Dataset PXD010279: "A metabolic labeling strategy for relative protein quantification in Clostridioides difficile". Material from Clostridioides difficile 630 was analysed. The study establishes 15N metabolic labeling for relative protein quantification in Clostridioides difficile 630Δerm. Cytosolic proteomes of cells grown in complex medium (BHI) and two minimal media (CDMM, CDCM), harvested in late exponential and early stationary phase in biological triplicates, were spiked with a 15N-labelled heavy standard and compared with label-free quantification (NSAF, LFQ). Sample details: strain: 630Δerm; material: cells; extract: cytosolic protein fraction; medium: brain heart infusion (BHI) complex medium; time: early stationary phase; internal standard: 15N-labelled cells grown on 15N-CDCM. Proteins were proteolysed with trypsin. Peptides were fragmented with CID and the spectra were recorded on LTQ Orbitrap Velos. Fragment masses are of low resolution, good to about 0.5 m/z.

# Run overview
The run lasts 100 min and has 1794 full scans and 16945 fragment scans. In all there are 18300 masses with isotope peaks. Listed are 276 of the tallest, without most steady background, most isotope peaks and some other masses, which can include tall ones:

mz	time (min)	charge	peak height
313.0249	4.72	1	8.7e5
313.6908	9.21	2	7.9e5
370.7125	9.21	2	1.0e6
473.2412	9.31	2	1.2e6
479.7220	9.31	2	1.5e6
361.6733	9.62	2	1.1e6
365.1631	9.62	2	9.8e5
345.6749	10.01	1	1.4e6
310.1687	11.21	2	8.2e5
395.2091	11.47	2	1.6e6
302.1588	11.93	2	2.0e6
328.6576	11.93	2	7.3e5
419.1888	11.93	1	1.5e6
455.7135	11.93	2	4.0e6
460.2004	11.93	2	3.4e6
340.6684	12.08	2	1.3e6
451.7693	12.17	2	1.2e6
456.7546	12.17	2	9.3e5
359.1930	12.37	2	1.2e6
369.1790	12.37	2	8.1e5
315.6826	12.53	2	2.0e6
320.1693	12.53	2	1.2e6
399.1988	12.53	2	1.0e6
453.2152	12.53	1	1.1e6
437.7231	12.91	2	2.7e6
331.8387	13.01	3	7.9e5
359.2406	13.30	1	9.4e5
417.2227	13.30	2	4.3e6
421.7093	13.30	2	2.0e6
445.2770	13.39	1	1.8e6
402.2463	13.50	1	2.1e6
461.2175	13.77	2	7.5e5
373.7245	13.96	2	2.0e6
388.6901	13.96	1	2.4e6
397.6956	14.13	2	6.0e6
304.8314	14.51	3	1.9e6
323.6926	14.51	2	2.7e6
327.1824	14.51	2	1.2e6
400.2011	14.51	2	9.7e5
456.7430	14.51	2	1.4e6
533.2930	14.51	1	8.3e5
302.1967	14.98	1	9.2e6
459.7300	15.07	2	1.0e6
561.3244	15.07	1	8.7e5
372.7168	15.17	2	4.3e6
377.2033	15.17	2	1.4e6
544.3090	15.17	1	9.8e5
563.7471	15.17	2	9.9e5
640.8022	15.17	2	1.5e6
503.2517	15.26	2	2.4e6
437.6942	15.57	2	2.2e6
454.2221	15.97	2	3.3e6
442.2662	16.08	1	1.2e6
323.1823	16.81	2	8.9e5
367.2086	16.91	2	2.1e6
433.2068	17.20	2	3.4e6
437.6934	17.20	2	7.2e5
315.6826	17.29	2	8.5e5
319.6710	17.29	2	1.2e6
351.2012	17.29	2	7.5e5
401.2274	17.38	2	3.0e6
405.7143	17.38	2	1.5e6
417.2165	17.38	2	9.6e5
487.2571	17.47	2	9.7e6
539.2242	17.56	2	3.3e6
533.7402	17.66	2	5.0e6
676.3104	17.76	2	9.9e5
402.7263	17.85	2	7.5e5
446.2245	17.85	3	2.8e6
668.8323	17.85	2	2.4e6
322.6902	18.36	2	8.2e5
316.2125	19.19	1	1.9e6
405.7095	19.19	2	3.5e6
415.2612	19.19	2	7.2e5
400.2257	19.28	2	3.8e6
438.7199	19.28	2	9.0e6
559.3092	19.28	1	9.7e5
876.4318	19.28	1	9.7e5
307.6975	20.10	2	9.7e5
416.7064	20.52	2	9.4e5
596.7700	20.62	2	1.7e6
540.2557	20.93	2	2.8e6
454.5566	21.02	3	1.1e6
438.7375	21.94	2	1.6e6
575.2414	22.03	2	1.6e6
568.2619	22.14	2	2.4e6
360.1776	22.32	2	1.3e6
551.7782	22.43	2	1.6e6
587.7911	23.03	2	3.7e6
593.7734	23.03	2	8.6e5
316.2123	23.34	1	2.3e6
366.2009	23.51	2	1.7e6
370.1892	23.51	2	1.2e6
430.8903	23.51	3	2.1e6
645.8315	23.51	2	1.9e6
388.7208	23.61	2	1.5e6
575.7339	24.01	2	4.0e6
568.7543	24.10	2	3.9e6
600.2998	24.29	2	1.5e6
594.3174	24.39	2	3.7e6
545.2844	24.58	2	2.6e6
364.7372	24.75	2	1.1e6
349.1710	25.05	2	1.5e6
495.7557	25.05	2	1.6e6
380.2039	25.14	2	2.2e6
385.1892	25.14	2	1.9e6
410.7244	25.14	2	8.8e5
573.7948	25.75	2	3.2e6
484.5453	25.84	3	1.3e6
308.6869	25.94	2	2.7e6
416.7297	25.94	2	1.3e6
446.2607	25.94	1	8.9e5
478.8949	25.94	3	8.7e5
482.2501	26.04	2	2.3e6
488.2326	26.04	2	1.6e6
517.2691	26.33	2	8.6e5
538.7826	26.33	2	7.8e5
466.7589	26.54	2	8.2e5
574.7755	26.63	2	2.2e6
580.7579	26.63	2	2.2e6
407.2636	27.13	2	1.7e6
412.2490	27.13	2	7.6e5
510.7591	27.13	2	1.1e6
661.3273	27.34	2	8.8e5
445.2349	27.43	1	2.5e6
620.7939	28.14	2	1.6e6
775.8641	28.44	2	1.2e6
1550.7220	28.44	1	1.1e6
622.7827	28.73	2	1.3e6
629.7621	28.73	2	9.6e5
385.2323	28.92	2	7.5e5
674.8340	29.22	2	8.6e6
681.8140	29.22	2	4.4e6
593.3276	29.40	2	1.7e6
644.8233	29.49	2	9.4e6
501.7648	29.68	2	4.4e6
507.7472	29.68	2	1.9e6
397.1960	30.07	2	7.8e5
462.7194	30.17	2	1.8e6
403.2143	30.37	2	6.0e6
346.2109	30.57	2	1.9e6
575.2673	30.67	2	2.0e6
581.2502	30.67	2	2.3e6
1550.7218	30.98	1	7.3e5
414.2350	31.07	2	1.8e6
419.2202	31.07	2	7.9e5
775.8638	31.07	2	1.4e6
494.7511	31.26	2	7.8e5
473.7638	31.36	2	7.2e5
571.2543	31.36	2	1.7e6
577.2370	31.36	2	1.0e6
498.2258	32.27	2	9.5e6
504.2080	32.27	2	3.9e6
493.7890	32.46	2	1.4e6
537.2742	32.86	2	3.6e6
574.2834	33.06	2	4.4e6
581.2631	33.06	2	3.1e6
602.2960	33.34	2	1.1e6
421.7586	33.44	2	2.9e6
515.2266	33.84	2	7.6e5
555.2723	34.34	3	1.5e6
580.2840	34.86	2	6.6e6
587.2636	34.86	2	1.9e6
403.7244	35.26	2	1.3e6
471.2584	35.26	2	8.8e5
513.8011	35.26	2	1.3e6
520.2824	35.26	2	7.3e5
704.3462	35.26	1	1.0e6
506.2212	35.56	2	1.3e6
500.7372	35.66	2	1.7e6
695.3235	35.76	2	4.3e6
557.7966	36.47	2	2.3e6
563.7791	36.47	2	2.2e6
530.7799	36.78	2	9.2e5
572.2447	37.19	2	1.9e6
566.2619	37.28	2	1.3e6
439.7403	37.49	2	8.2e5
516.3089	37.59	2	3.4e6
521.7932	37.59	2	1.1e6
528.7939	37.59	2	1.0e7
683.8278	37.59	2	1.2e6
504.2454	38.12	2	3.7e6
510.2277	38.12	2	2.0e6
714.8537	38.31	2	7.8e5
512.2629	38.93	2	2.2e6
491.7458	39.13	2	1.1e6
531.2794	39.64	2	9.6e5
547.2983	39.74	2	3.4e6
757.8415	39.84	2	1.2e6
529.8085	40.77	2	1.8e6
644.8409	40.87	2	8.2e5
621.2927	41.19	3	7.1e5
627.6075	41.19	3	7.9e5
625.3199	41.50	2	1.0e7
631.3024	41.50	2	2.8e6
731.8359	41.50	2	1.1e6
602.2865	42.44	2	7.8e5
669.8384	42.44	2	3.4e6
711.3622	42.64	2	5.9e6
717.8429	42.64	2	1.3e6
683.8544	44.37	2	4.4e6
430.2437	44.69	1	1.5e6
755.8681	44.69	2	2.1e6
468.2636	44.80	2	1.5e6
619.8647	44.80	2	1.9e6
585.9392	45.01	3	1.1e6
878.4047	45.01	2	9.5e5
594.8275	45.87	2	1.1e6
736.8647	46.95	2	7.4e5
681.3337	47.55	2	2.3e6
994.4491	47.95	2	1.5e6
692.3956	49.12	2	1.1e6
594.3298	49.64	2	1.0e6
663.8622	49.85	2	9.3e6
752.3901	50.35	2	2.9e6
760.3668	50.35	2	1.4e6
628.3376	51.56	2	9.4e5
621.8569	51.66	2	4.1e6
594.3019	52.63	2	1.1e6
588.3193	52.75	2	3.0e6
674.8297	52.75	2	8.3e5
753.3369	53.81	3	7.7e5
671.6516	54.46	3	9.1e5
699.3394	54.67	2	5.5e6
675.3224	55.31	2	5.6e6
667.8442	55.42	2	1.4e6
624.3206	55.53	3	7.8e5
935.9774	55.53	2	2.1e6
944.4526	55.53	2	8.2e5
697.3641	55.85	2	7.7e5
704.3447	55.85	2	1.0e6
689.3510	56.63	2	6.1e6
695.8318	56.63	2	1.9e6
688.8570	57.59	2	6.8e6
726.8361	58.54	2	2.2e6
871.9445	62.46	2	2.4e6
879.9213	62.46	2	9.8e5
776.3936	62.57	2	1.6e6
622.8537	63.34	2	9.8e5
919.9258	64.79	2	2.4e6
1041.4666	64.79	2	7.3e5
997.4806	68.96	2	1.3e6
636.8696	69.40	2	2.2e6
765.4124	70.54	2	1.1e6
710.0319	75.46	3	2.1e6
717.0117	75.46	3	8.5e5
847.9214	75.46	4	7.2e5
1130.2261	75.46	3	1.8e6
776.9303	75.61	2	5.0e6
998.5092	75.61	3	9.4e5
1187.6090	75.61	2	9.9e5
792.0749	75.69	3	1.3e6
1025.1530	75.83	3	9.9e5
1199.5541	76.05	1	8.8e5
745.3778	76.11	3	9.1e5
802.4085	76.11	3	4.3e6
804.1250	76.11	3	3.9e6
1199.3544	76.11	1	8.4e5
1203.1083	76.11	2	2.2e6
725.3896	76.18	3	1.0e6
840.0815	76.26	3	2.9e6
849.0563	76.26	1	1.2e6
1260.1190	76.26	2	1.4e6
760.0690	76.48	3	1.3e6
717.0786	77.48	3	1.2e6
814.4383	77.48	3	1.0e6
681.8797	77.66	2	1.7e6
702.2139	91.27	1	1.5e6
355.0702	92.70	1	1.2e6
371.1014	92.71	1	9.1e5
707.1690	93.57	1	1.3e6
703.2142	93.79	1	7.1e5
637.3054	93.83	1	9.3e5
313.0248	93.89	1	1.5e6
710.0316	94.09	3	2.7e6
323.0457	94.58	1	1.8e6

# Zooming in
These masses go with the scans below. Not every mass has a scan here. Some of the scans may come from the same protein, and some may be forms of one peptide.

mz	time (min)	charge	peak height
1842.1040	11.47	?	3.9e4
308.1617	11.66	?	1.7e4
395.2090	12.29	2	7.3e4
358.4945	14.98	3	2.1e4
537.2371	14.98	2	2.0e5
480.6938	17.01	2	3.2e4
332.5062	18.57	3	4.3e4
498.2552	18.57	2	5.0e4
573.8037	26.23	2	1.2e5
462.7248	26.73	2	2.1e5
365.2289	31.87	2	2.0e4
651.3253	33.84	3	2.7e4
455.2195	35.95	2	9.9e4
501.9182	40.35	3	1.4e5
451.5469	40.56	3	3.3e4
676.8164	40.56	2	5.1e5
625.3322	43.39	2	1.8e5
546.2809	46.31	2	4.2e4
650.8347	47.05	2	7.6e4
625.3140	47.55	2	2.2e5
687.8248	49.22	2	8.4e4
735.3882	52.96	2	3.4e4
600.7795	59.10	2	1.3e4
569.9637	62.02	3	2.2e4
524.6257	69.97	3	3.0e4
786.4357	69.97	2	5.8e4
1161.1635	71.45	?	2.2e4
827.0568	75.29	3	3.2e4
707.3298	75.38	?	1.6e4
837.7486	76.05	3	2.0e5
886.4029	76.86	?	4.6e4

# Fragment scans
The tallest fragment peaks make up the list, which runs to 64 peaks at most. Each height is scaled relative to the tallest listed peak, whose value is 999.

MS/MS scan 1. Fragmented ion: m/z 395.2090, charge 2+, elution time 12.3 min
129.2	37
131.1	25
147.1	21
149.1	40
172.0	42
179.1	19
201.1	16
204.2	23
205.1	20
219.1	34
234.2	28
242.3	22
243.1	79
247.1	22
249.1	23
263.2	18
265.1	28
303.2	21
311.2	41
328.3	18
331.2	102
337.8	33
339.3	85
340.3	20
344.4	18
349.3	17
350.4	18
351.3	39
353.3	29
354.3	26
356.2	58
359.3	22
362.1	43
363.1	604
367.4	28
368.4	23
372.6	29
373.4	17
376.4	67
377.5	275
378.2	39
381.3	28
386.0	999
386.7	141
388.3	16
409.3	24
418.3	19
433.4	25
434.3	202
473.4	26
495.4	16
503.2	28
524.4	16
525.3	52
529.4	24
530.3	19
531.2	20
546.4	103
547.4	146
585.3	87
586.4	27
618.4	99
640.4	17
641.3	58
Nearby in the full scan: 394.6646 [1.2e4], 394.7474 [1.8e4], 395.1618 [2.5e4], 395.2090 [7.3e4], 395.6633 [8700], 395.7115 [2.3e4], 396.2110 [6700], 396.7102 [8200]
Candidates:
* GNAIAESK: 99%
Assigned peaks: 147.1 is y1, 234.2 is y2, 363.1 is y3, 434.3 is y4, 547.4 is y5, 618.4 is y6, 243.1 is b3, 356.2 is b4, 529.4 is y5-H2O, 339.3 is b4-NH3, 409.3 is b5-H2O, 386.0 is p-H2O++

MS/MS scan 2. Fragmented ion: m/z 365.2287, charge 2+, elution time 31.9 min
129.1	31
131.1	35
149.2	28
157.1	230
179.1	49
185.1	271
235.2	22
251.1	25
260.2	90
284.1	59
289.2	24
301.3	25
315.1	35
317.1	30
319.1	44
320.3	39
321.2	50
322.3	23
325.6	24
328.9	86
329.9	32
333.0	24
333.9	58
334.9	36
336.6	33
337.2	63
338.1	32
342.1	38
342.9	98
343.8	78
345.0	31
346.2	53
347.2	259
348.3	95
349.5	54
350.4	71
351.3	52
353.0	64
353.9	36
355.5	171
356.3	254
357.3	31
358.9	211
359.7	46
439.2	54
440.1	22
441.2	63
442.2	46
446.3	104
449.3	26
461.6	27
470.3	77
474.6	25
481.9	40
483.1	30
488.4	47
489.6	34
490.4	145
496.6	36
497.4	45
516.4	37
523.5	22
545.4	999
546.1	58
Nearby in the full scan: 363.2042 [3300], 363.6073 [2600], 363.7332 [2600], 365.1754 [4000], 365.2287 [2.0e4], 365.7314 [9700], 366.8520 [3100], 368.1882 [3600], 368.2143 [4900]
Candidates:
* AIVADLK: 60%
Assigned peaks: 260.2 is y2, 446.3 is y4, 545.4 is y5, 185.1 is b2, 470.3 is b5, 337.2 is b4-H2O, 157.1 is a2, 356.3 is p-H2O++

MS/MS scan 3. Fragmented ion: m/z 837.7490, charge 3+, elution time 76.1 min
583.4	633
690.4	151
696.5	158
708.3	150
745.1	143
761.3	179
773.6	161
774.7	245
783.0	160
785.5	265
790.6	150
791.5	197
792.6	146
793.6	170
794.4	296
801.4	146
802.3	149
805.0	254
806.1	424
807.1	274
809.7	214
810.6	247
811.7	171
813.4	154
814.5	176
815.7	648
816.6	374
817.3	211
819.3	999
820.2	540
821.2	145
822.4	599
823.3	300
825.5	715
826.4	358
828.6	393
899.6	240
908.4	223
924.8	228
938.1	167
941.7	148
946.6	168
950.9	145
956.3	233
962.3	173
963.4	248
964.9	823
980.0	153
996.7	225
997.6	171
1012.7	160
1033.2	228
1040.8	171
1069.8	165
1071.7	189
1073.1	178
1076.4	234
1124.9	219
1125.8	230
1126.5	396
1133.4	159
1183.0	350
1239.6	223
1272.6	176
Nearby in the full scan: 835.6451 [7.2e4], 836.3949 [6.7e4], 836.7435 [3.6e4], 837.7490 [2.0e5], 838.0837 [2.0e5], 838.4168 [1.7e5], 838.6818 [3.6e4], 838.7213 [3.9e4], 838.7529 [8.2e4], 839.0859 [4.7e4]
Candidates:
* GSGSASN[Deamidated]GNTEYISNM[Oxidation]DLIPIILK: 75%
* GSGSASNGN[Deamidated]TEYISNM[Oxidation]DLIPIILK: 5%
Assigned peaks (first sequence): 583.4 is y5, 696.5 is y6, 809.7 is y7, 924.8 is y8, 1071.7 is y9, 1272.6 is y11, 1033.2 is y18++, 963.4 is b11, 1239.6 is b13, 794.4 is b16++, 908.4 is b18++, 964.9 is b19++, 1183.0 is b23++, 817.3 is b10-NH3, 1126.5 is b12 or b22++

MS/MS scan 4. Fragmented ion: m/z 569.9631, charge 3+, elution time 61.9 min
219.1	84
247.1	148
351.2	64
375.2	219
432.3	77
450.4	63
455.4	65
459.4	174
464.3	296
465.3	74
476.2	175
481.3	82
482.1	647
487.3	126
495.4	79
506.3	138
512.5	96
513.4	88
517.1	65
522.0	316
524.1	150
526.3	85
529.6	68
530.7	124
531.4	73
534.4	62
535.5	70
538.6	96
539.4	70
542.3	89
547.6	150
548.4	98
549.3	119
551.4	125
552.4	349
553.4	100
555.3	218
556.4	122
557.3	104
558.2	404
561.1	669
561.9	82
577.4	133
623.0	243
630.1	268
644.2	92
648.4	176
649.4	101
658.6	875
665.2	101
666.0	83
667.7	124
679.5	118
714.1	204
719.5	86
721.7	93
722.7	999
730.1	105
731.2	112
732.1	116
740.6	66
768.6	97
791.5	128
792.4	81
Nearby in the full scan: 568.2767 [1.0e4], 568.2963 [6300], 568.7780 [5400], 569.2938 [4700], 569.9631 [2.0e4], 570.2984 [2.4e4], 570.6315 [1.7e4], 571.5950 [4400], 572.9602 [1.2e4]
Candidates:
* FVQGPDFPTAAIIM[Oxidation]GK: 99%
Assigned peaks: 351.2 is y3, 464.3 is y4, 577.4 is y5, 648.4 is y6, 719.5 is y7, 459.4 is y9++, 667.7 is y13++, 247.1 is b2, 375.2 is b3, 432.3 is b4, 791.5 is b7, 495.4 is b9++, 623.0 is b12++, 679.5 is b13++, 450.4 is y9-H2O++, 658.6 is y13-H2O++, 522.0 is b10-H2O++, 465.3 is y4 13C, 792.4 is b7 13C

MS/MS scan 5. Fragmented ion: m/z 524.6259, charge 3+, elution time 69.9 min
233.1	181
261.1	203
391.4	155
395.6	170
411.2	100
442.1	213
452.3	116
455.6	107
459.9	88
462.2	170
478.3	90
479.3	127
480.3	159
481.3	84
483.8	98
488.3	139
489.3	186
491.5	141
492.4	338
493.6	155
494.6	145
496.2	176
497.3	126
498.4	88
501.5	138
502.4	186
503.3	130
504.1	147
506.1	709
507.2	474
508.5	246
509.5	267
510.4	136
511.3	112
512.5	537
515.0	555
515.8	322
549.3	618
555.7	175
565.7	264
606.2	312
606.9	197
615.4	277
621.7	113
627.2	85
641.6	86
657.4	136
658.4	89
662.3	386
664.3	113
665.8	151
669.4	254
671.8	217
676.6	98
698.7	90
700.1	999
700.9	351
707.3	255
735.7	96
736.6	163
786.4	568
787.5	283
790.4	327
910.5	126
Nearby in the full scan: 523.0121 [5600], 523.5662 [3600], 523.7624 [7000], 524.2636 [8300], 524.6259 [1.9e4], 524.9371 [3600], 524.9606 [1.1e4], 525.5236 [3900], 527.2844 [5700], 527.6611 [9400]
Candidates:
* GTAIVNLLQLSADEK: 99%
Assigned peaks: 462.2 is y4, 549.3 is y5, 662.3 is y6, 790.4 is y7, 452.3 is y8++, 565.7 is y10++, 615.4 is y11++, 707.3 is y13++, 669.4 is b7, 910.5 is b9, 512.5 is b10++, 555.7 is b11++

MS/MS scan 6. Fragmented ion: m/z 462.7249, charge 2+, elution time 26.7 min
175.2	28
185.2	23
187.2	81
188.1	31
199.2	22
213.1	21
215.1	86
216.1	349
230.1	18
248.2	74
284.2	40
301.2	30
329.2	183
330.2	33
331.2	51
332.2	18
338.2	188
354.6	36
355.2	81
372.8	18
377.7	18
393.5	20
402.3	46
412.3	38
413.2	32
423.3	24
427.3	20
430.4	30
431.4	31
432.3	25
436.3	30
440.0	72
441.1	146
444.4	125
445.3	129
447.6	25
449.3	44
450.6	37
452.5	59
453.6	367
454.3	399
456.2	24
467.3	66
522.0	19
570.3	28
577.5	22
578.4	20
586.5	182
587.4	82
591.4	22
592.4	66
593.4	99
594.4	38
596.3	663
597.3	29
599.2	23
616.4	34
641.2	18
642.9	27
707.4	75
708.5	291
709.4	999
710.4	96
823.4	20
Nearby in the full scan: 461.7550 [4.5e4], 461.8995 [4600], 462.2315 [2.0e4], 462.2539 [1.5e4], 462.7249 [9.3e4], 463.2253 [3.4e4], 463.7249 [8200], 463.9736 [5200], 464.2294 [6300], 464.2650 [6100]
Candidates:
* TNIEEYR: 99%
Assigned peaks: 175.2 is y1, 338.2 is y2, 467.3 is y3, 596.3 is y4, 709.4 is y5, 355.2 is y5++, 823.4 is y6, 216.1 is b2, 329.2 is b3, 449.3 is y3-H2O, 199.2 is b2-NH3, 441.1 is b4-NH3, 570.3 is b5-NH3, 301.2 is a3, 453.6 is p-H2O++, 597.3 is y4 13C, 710.4 is y5 13C

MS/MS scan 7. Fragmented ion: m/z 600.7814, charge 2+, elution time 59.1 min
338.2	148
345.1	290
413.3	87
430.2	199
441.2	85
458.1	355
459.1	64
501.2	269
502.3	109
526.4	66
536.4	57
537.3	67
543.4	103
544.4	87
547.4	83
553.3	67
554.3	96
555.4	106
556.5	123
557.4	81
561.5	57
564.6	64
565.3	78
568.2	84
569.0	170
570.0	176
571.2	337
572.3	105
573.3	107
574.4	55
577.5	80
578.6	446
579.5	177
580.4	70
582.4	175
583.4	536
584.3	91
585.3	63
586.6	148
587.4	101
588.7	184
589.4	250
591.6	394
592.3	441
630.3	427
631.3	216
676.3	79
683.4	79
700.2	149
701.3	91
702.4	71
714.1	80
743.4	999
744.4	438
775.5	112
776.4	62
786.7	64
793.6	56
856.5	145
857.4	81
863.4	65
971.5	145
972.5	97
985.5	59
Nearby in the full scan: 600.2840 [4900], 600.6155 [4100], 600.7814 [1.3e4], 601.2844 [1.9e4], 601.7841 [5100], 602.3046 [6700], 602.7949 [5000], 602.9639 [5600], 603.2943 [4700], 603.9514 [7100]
Candidates:
* DNDILEYYR: 99%
Assigned peaks: 338.2 is y2, 501.2 is y3, 630.3 is y4, 743.4 is y5, 856.5 is y6, 971.5 is y7, 543.4 is y8++, 345.1 is b3, 458.1 is b4, 571.2 is b5, 700.2 is b6, 863.4 is b7, 441.2 is b4-NH3, 553.3 is b5-H2O, 554.3 is b5-NH3, 683.4 is b6-NH3, 430.2 is a4, 591.6 is p-H2O++, 459.1 is b4 13C, 502.3 is y3 13C, 572.3 is b5 13C, 631.3 is y4 13C, 744.4 is y5 13C, 857.4 is y6 13C, 972.5 is y7 13C

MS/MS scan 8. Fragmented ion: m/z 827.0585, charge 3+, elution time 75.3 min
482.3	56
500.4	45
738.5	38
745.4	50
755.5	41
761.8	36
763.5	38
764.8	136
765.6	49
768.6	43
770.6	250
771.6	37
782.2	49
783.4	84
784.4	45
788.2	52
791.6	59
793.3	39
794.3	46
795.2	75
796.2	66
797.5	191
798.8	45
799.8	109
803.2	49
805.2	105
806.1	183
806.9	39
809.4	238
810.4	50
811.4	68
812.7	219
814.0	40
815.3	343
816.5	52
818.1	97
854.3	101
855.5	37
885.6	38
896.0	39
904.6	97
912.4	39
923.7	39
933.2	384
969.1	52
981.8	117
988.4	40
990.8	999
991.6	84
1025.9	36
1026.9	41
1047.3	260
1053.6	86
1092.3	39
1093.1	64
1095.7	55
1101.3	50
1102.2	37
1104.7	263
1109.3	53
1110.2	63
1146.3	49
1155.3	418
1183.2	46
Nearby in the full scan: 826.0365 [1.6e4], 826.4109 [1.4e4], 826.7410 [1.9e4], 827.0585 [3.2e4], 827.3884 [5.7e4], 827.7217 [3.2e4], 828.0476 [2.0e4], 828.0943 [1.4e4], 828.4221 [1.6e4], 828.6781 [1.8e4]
Candidates:
* GITDIDGTINFDEYSDSVFDKK: 90%
Assigned peaks: 797.5 is y13++, 854.3 is y14++, 904.6 is y15++, 933.2 is y16++, 990.8 is y17++, 1047.3 is y18++, 1104.7 is y19++, 1155.3 is y20++, 770.6 is y20+++, 500.4 is b5

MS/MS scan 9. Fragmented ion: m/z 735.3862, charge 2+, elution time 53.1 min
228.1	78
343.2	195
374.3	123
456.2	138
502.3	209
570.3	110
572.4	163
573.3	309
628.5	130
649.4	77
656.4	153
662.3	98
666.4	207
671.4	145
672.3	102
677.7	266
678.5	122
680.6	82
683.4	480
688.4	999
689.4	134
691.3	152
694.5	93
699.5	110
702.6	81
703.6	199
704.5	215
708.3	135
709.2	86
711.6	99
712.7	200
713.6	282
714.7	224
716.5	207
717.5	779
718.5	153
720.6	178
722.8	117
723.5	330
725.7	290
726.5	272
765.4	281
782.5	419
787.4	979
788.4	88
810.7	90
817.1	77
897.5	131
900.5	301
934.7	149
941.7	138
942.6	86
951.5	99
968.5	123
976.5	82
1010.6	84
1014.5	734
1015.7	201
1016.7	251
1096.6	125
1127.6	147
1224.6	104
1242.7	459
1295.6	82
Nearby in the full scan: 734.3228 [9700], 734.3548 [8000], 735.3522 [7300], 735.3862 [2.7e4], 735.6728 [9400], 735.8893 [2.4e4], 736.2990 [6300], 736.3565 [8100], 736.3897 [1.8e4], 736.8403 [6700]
Candidates:
* NIDINLVDAQQAR: 99%
Assigned peaks: 374.3 is y3, 502.3 is y4, 573.3 is y5, 688.4 is y6, 787.4 is y7, 900.5 is y8, 1014.5 is y9, 1127.6 is y10, 1242.7 is y11, 678.5 is y12++, 343.2 is b3, 456.2 is b4, 570.3 is b5, 683.4 is b6, 782.5 is b7, 897.5 is b8, 968.5 is b9, 1096.6 is b10, 1224.6 is b11, 1295.6 is b12, 666.4 is b6-NH3, 765.4 is b7-NH3, 951.5 is b9-NH3, 689.4 is y6 13C, 788.4 is y7 13C, 1015.7 is y9 13C

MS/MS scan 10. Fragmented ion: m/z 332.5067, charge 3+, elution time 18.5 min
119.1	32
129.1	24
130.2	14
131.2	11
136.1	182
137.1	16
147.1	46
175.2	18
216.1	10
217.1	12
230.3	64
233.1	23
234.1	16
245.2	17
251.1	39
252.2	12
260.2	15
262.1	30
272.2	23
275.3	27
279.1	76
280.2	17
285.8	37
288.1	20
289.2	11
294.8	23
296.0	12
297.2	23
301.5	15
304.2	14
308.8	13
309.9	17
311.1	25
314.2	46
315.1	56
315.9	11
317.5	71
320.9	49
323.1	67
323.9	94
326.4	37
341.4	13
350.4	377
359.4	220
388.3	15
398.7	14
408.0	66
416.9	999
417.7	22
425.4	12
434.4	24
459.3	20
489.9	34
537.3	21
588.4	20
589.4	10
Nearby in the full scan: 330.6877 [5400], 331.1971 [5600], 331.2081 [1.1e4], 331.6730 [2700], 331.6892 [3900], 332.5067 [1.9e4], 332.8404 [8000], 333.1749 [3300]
Candidates:
* YDEEAIKK: 99%
Assigned peaks: 147.1 is y1, 275.3 is y2, 459.3 is y4, 230.3 is y4++, 588.4 is y5, 294.8 is y5++, 359.4 is y6++, 416.9 is y7++, 279.1 is b2, 537.3 is b4, 350.4 is y6-H2O++, 251.1 is a2, 136.1 is Imm-Y, 589.4 is y5 13C

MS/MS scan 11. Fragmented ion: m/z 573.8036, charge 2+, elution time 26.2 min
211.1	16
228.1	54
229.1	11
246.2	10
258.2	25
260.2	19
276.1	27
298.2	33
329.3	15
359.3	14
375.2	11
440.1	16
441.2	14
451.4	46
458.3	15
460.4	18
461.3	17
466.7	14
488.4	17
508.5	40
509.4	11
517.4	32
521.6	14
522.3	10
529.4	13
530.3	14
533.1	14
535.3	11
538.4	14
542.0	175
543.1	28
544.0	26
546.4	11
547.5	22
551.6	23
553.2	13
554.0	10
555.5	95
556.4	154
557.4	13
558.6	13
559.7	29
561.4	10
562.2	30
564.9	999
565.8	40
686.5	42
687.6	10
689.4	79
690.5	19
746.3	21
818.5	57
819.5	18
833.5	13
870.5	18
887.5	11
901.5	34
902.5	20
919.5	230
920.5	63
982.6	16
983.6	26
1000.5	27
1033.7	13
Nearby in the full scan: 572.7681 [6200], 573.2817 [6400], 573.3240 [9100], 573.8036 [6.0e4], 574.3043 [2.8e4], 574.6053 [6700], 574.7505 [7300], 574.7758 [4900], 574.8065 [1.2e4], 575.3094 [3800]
Candidates:
* LNTENSEVIK: 99%
Assigned peaks: 689.4 is y6, 818.5 is y7, 919.5 is y8, 517.4 is y9++, 228.1 is b2, 1000.5 is b9, 901.5 is y8-H2O, 983.6 is b9-NH3, 564.9 is p-H2O++, 690.5 is y6 13C, 819.5 is y7 13C, 920.5 is y8 13C

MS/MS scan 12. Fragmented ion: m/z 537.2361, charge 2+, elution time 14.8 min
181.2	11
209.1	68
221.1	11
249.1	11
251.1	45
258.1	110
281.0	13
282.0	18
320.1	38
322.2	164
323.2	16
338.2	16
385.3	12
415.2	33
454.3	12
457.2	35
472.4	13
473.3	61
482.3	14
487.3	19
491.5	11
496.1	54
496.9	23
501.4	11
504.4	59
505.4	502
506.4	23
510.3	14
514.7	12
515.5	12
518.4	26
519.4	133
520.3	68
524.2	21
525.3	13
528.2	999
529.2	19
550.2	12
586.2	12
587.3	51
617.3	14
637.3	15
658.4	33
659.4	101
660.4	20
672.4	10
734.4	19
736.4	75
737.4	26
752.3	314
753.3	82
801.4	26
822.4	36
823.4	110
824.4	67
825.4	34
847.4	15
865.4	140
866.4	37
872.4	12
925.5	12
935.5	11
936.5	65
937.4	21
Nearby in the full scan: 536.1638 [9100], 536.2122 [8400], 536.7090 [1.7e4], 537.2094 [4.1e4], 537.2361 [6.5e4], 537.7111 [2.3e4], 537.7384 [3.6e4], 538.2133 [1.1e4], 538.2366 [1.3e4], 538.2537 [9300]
Candidates:
* HAEGEIDM[Oxidation]R: 99%
Assigned peaks: 322.2 is y2, 736.4 is y6, 865.4 is y7, 936.5 is y8, 209.1 is b2, 524.2 is b5, 752.3 is b7, 320.1 is b3-H2O, 528.2 is p-H2O++, 737.4 is y6 13C, 753.3 is b7 13C, 866.4 is y7 13C, 937.4 is y8 13C

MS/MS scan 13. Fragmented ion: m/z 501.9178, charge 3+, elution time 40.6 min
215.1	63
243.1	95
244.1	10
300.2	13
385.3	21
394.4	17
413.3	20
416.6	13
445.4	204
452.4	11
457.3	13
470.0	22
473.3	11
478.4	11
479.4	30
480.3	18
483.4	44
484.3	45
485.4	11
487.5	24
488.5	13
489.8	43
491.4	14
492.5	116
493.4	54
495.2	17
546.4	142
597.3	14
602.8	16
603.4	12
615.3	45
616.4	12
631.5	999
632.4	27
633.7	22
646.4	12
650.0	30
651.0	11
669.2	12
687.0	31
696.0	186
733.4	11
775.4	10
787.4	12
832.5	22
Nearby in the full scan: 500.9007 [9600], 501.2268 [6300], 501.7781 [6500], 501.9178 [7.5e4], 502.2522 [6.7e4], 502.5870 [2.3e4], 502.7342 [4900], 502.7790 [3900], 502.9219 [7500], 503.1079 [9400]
Candidates:
* IEGISDLRDESNR: 90%
Assigned peaks: 445.4 is y7++, 546.4 is y9++, 631.5 is y11++, 696.0 is y12++, 243.1 is b2, 615.3 is b6, 687.0 is y12-H2O++, 215.1 is a2, 385.3 is a4, 616.4 is b6 13C

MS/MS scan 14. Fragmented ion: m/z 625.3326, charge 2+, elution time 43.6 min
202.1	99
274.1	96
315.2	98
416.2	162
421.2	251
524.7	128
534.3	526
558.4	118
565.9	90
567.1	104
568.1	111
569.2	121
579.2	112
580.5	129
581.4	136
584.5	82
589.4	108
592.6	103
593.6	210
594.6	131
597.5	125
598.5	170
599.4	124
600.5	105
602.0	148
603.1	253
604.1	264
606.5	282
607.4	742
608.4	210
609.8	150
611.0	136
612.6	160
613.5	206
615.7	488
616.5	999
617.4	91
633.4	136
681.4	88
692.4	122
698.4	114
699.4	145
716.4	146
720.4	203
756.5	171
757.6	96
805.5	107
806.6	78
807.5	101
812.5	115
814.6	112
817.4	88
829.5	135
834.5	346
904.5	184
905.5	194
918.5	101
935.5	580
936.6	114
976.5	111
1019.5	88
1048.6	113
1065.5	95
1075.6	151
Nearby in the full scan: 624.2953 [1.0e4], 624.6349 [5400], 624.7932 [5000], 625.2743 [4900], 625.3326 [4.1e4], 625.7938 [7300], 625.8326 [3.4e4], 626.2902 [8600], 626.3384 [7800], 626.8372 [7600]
Candidates:
* SNITNSVLM[Oxidation]VR: 99%
Assigned peaks: 274.1 is y2, 421.2 is y3, 534.3 is y4, 633.4 is y5, 720.4 is y6, 834.5 is y7, 935.5 is y8, 1048.6 is y9, 202.1 is b2, 315.2 is b3, 416.2 is b4, 716.4 is b7, 829.5 is b8, 976.5 is b9, 1075.6 is b10, 817.4 is y7-NH3, 918.5 is y8-NH3, 698.4 is b7-H2O, 699.4 is b7-NH3, 616.5 is p-H2O++, 936.6 is y8 13C

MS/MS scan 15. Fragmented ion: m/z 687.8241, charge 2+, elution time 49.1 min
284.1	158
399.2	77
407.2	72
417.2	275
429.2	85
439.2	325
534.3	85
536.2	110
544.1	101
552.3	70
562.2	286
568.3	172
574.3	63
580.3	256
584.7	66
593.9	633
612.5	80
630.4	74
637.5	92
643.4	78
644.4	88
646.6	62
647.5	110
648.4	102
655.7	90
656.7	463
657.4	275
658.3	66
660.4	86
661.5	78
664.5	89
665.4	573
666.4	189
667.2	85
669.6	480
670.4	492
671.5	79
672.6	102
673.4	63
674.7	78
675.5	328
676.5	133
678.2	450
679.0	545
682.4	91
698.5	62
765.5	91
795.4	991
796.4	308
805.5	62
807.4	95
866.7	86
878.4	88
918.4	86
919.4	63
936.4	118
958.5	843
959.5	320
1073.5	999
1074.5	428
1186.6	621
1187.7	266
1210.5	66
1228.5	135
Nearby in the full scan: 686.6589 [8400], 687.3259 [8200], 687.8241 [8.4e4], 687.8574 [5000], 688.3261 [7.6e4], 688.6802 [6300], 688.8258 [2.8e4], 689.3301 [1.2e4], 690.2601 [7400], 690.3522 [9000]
Candidates:
* TSLDYINEYEK: 99%
Assigned peaks: 439.2 is y3, 568.3 is y4, 682.4 is y5, 795.4 is y6, 958.5 is y7, 1073.5 is y8, 1186.6 is y9, 593.9 is y9++, 637.5 is y10++, 417.2 is b4, 580.3 is b5, 807.4 is b7, 936.4 is b8, 1228.5 is b10, 284.1 is b3-H2O, 399.2 is b4-H2O, 562.2 is b5-H2O, 918.4 is b8-H2O, 1210.5 is b10-H2O, 552.3 is a5, 679.0 is p-H2O++, 796.4 is y6 13C, 959.5 is y7 13C, 1074.5 is y8 13C, 1187.7 is y9 13C

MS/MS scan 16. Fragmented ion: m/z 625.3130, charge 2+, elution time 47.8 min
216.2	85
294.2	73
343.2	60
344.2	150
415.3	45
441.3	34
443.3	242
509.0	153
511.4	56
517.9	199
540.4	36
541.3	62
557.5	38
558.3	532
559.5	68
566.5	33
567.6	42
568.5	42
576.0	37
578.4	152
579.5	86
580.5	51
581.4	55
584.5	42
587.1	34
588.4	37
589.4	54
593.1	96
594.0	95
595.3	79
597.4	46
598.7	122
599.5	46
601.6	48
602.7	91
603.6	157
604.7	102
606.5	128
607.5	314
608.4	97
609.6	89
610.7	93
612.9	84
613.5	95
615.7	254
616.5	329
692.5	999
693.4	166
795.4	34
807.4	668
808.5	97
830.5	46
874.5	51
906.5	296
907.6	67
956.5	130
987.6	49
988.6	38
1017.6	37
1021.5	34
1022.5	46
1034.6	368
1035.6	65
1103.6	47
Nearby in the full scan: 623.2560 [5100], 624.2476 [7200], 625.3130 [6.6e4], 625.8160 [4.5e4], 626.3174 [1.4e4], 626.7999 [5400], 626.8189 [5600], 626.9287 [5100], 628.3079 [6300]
Candidates:
* SQQVDPPGFFK: 99%
Assigned peaks: 294.2 is y2, 441.3 is y3, 692.5 is y6, 807.4 is y7, 906.5 is y8, 1034.6 is y9, 517.9 is y9++, 216.2 is b2, 344.2 is b3, 443.3 is b4, 558.3 is b5, 956.5 is b9, 1103.6 is b10, 578.4 is y5-NH3, 1017.6 is y9-NH3, 509.0 is y9-H2O++, 540.4 is b5-H2O, 541.3 is b5-NH3, 415.3 is a4, 616.5 is p-H2O++, 559.5 is b5 13C, 693.4 is y6 13C, 808.5 is y7 13C, 907.6 is y8 13C, 1035.6 is y9 13C

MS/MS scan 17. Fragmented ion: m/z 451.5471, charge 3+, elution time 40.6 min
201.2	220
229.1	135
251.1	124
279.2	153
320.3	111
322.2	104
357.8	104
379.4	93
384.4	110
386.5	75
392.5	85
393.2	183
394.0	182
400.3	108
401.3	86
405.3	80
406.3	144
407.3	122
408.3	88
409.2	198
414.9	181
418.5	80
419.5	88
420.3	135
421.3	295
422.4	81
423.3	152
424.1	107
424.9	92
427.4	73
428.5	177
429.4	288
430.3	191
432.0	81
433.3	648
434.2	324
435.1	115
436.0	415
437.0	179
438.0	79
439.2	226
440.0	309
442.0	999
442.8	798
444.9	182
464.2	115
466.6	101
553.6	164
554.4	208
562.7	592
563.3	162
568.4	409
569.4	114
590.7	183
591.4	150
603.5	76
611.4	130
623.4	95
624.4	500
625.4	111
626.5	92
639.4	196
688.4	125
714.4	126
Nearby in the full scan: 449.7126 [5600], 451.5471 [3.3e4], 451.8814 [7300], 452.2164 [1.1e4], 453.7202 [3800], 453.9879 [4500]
Candidates:
* DIENNQAM[Oxidation]VFR: 99%
Assigned peaks: 322.2 is y2, 421.3 is y3, 568.4 is y4, 639.4 is y5, 320.3 is y5++, 562.7 is y9++, 229.1 is b2, 714.4 is b6, 357.8 is b6++, 393.2 is b7++, 201.2 is a2, 384.4 is y6++ or b7-H2O++, 422.4 is y3 13C, 569.4 is y4 13C

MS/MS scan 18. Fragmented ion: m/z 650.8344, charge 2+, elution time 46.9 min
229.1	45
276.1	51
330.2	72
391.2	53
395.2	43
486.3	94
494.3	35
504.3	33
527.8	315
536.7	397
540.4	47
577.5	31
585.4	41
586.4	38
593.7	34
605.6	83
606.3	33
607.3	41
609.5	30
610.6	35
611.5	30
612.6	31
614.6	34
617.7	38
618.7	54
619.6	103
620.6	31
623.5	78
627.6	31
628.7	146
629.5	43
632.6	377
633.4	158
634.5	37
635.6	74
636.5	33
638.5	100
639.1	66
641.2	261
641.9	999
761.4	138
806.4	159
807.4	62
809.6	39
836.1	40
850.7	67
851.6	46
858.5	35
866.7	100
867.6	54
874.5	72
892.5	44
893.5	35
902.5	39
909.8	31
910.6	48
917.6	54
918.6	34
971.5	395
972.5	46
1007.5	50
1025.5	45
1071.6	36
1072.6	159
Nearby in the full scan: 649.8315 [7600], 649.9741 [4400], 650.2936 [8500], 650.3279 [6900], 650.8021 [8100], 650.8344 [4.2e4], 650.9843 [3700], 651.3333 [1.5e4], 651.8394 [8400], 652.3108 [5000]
Candidates:
* IDTPIEQIDEK: 99%
Assigned peaks: 276.1 is y2, 391.2 is y3, 504.3 is y4, 632.6 is y5, 761.4 is y6, 874.5 is y7, 971.5 is y8, 1072.6 is y9, 536.7 is y9++, 229.1 is b2, 330.2 is b3, 540.4 is b5, 910.6 is b8, 1025.5 is b9, 527.8 is y9-H2O++, 892.5 is b8-H2O, 1007.5 is b9-H2O, 486.3 is y4-H2O or y8++, 641.9 is p-H2O++, 633.4 is y5 13C, 972.5 is y8 13C

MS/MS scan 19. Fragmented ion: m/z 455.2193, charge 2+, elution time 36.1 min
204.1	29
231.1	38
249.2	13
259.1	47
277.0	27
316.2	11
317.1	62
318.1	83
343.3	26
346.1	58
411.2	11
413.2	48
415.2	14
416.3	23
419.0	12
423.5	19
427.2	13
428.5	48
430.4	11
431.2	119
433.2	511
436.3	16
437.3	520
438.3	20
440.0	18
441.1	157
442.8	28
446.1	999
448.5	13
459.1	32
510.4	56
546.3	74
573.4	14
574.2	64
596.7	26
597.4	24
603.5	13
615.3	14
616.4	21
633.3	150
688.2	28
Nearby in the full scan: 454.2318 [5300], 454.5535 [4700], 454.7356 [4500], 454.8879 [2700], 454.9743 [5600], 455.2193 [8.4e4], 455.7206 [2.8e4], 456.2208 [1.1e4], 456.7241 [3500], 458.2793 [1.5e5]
Candidates:
* EFSLDNGK: 95%
Assigned peaks: 204.1 is y2, 318.1 is y3, 433.2 is y4, 546.3 is y5, 633.3 is y6, 317.1 is y6++, 277.0 is b2, 259.1 is b2-H2O, 346.1 is b3-H2O, 459.1 is b4-H2O, 574.2 is b5-H2O, 688.2 is b6-H2O, 446.1 is p-H2O++

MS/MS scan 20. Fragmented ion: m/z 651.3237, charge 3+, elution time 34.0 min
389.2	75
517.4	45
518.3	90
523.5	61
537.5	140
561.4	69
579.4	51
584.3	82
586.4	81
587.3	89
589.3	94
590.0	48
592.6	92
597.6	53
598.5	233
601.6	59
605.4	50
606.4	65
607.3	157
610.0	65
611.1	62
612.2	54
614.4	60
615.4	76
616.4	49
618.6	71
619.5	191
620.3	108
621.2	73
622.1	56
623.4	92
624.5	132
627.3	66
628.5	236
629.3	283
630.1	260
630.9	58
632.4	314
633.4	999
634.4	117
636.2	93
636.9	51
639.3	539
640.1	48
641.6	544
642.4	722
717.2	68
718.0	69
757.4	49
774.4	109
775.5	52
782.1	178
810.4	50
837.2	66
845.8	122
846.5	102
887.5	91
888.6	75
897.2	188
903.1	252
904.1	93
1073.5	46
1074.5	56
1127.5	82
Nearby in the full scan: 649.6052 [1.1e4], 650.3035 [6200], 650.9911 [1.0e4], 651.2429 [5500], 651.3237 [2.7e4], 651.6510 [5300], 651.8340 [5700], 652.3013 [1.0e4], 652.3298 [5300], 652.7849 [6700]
Candidates:
* SAPKPFTTSM[Oxidation]LQQEGANK picked at isotope +1: 98%
Assigned peaks: 389.2 is y4, 518.3 is y5, 774.4 is y7, 887.5 is y8, 561.4 is y10++, 897.2 is y16++, 598.5 is y16+++, 628.5 is b6, 589.3 is b11++, 782.1 is b14++, 810.4 is b15++, 845.8 is b16++, 903.1 is b17++, 629.3 is y6-NH3, 757.4 is y7-NH3, 775.5 is y7 13C

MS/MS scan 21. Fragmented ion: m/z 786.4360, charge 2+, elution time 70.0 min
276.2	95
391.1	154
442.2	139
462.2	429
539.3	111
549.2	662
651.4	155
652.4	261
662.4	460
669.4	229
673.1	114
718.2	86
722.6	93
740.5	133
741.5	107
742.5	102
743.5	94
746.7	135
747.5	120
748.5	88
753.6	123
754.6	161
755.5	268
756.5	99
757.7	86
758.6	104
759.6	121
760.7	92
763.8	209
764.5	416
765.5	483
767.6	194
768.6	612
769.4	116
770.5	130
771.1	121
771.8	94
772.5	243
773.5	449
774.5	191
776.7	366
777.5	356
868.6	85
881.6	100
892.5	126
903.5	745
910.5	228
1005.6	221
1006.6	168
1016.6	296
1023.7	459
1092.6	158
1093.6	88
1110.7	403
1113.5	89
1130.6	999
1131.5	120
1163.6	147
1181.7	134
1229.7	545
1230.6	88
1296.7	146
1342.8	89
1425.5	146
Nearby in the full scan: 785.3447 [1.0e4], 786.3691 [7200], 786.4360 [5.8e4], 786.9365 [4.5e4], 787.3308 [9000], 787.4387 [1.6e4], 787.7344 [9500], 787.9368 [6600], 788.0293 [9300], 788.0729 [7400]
The same neutral mass as scan 5, at another charge and at about the same time. Recurring here: scan 5's b7, b9, y4, y5 and y6.
Candidates:
* GTAIVNLLQLSADEK: 99%
Assigned peaks: 276.2 is y2, 391.1 is y3, 462.2 is y4, 549.2 is y5, 662.4 is y6, 903.5 is y8, 1016.6 is y9, 1130.6 is y10, 1229.7 is y11, 1342.8 is y12, 442.2 is b5, 669.4 is b7, 910.5 is b9, 1023.7 is b10, 1110.7 is b11, 1181.7 is b12, 1296.7 is b13, 539.3 is b6-NH3, 651.4 is b7-H2O, 652.4 is b7-NH3, 764.5 is b8-H2O, 765.5 is b8-NH3, 892.5 is b9-H2O, 1005.6 is b10-H2O, 1092.6 is b11-H2O, 1163.6 is b12-H2O, 1131.5 is y10 13C, 1230.6 is y11 13C

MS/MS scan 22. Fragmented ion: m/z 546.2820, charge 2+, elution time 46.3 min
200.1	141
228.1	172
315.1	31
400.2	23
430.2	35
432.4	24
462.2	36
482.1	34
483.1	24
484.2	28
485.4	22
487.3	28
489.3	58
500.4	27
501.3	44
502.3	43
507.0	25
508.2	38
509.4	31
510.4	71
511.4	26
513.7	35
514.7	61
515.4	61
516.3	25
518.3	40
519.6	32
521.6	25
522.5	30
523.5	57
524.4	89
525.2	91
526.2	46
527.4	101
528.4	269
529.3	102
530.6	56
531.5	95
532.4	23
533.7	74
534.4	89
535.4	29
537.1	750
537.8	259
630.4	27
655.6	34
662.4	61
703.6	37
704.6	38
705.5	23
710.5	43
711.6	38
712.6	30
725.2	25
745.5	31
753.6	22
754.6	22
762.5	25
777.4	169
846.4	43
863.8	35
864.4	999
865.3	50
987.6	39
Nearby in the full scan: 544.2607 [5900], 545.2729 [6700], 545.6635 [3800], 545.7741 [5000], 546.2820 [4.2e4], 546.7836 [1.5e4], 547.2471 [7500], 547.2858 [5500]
Candidates:
* NLSDISDLSK: 99%
Assigned peaks: 462.2 is y4, 662.4 is y6, 777.4 is y7, 864.4 is y8, 228.1 is b2, 315.1 is b3, 430.2 is b4, 630.4 is b6, 745.5 is b7, 846.4 is y8-H2O, 525.2 is b5-H2O, 200.1 is a2, 537.1 is p-H2O++, 865.3 is y8 13C

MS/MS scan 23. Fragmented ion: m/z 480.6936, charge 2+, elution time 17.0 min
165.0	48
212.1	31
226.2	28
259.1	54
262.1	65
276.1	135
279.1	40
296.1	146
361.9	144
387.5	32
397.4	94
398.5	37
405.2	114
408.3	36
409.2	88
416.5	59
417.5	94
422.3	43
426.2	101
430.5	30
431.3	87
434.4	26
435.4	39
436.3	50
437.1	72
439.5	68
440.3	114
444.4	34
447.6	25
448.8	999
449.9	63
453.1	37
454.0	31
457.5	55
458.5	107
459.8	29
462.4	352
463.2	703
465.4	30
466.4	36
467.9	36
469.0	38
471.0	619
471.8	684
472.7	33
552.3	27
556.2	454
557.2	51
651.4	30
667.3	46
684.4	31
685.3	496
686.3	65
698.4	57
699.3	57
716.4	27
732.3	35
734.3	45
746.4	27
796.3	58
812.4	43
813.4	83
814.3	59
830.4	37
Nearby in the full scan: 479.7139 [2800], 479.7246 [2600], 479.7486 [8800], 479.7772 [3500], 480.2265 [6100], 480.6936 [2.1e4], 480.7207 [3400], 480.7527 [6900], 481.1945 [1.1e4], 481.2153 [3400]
Candidates:
* M[Oxidation]QEFM[Oxidation]DK: 99%
Assigned peaks: 262.1 is y2, 409.2 is y3, 556.2 is y4, 685.3 is y5, 813.4 is y6, 276.1 is b2, 405.2 is b3, 552.3 is b4, 699.3 is b5, 814.3 is b6, 667.3 is y5-H2O, 259.1 is b2-NH3, 471.8 is p-H2O++, 557.2 is y4 13C, 686.3 is y5 13C

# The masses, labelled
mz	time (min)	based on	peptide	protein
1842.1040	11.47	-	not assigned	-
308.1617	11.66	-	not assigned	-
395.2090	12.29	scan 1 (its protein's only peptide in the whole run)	GNAIAESK	gpmI (rests on one peptide)
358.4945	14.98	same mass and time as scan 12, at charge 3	HAEGEIDM[Oxidation]R	gyrA
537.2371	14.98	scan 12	HAEGEIDM[Oxidation]R	gyrA
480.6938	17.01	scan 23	M[Oxidation]QEFM[Oxidation]DK	proS2
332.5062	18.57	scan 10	YDEEAIKK	Sulfatase (Q18CV3)
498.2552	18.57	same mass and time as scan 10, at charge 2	YDEEAIKK	Sulfatase (Q18CV3)
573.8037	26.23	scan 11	LNTENSEVIK	Cyclomaltodextrinase (Maltogenic alpha-amylase) (Cyclomaltodextrin dextrin-hydrolase (Decyclizing)) (Q185X6)
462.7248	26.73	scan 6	TNIEEYR	gyrA
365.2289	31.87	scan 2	AIVADLK (uncertain)	valS, if the peptide is right
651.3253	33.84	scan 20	SAPKPFTTSM[Oxidation]LQQEGANK picked at isotope +1	topA
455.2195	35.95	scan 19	EFSLDNGK	Sulfatase (Q18CV3)
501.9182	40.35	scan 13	IEGISDLRDESNR	gyrA
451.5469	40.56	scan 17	DIENNQAM[Oxidation]VFR	proS2
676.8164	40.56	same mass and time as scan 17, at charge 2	DIENNQAM[Oxidation]VFR	proS2
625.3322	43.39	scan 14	SNITNSVLM[Oxidation]VR	Sulfatase (Q18CV3)
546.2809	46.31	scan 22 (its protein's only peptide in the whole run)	NLSDISDLSK	DNA helicase (Q184Y6) (rests on one peptide)
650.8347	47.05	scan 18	IDTPIEQIDEK	Cyclomaltodextrinase (Maltogenic alpha-amylase) (Cyclomaltodextrin dextrin-hydrolase (Decyclizing)) (Q185X6)
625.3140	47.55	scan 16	SQQVDPPGFFK	Sulfatase (Q18CV3)
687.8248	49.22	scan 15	TSLDYINEYEK	Sulfatase (Q18CV3)
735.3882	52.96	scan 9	NIDINLVDAQQAR	topA
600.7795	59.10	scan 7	DNDILEYYR	Sulfatase (Q18CV3)
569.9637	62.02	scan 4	FVQGPDFPTAAIIM[Oxidation]GK	gyrA
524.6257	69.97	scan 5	GTAIVNLLQLSADEK	gyrA
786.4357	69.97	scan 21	GTAIVNLLQLSADEK	gyrA
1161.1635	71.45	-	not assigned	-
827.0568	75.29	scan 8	GITDIDGTINFDEYSDSVFDKK	Sulfatase (Q18CV3)
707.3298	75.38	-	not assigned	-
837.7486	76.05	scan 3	GSGSASN[Deamidated]GNTEYISNM[Oxidation]DLIPIILK (uncertain)	Sulfatase (Q18CV3), if the peptide is right
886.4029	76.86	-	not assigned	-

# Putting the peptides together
- Scans 4, 5, 6, 12, 13 and 21: 5 peptides of DNA gyrase subunit A (gyrA, Q18C90). These scans cover residues 210-225, 284-296, 487-495, 580-594 and 720-726 of its 808 residues.
- Scans 7, 8, 10, 14, 15, 16 and 19: 7 peptides of Sulfatase (CD630_02120, Q18CV3). These scans cover residues 17-27, 226-233, 258-268, 492-499, 549-559, 638-659 and 666-674 of its 687 residues. Scan 3 may belong here too.
- Scans 9 and 20: 2 peptides of DNA topoisomerase 1 (topA, Q18BD6). These scans cover residues 128-140 and 251-268 of its 695 residues.
- Scans 11 and 18: 2 peptides of Cyclomaltodextrinase (Maltogenic alpha-amylase) (Cyclomaltodextrin dextrin-hydrolase (Decyclizing)) (CD630_21900, Q185X6). These scans cover residues 319-329 and 345-354 of its 627 residues.
- Scans 17 and 23: 2 peptides of Proline--tRNA ligase 2 (proS2, Q18CD7). These scans cover residues 55-61 and 357-367 of its 481 residues.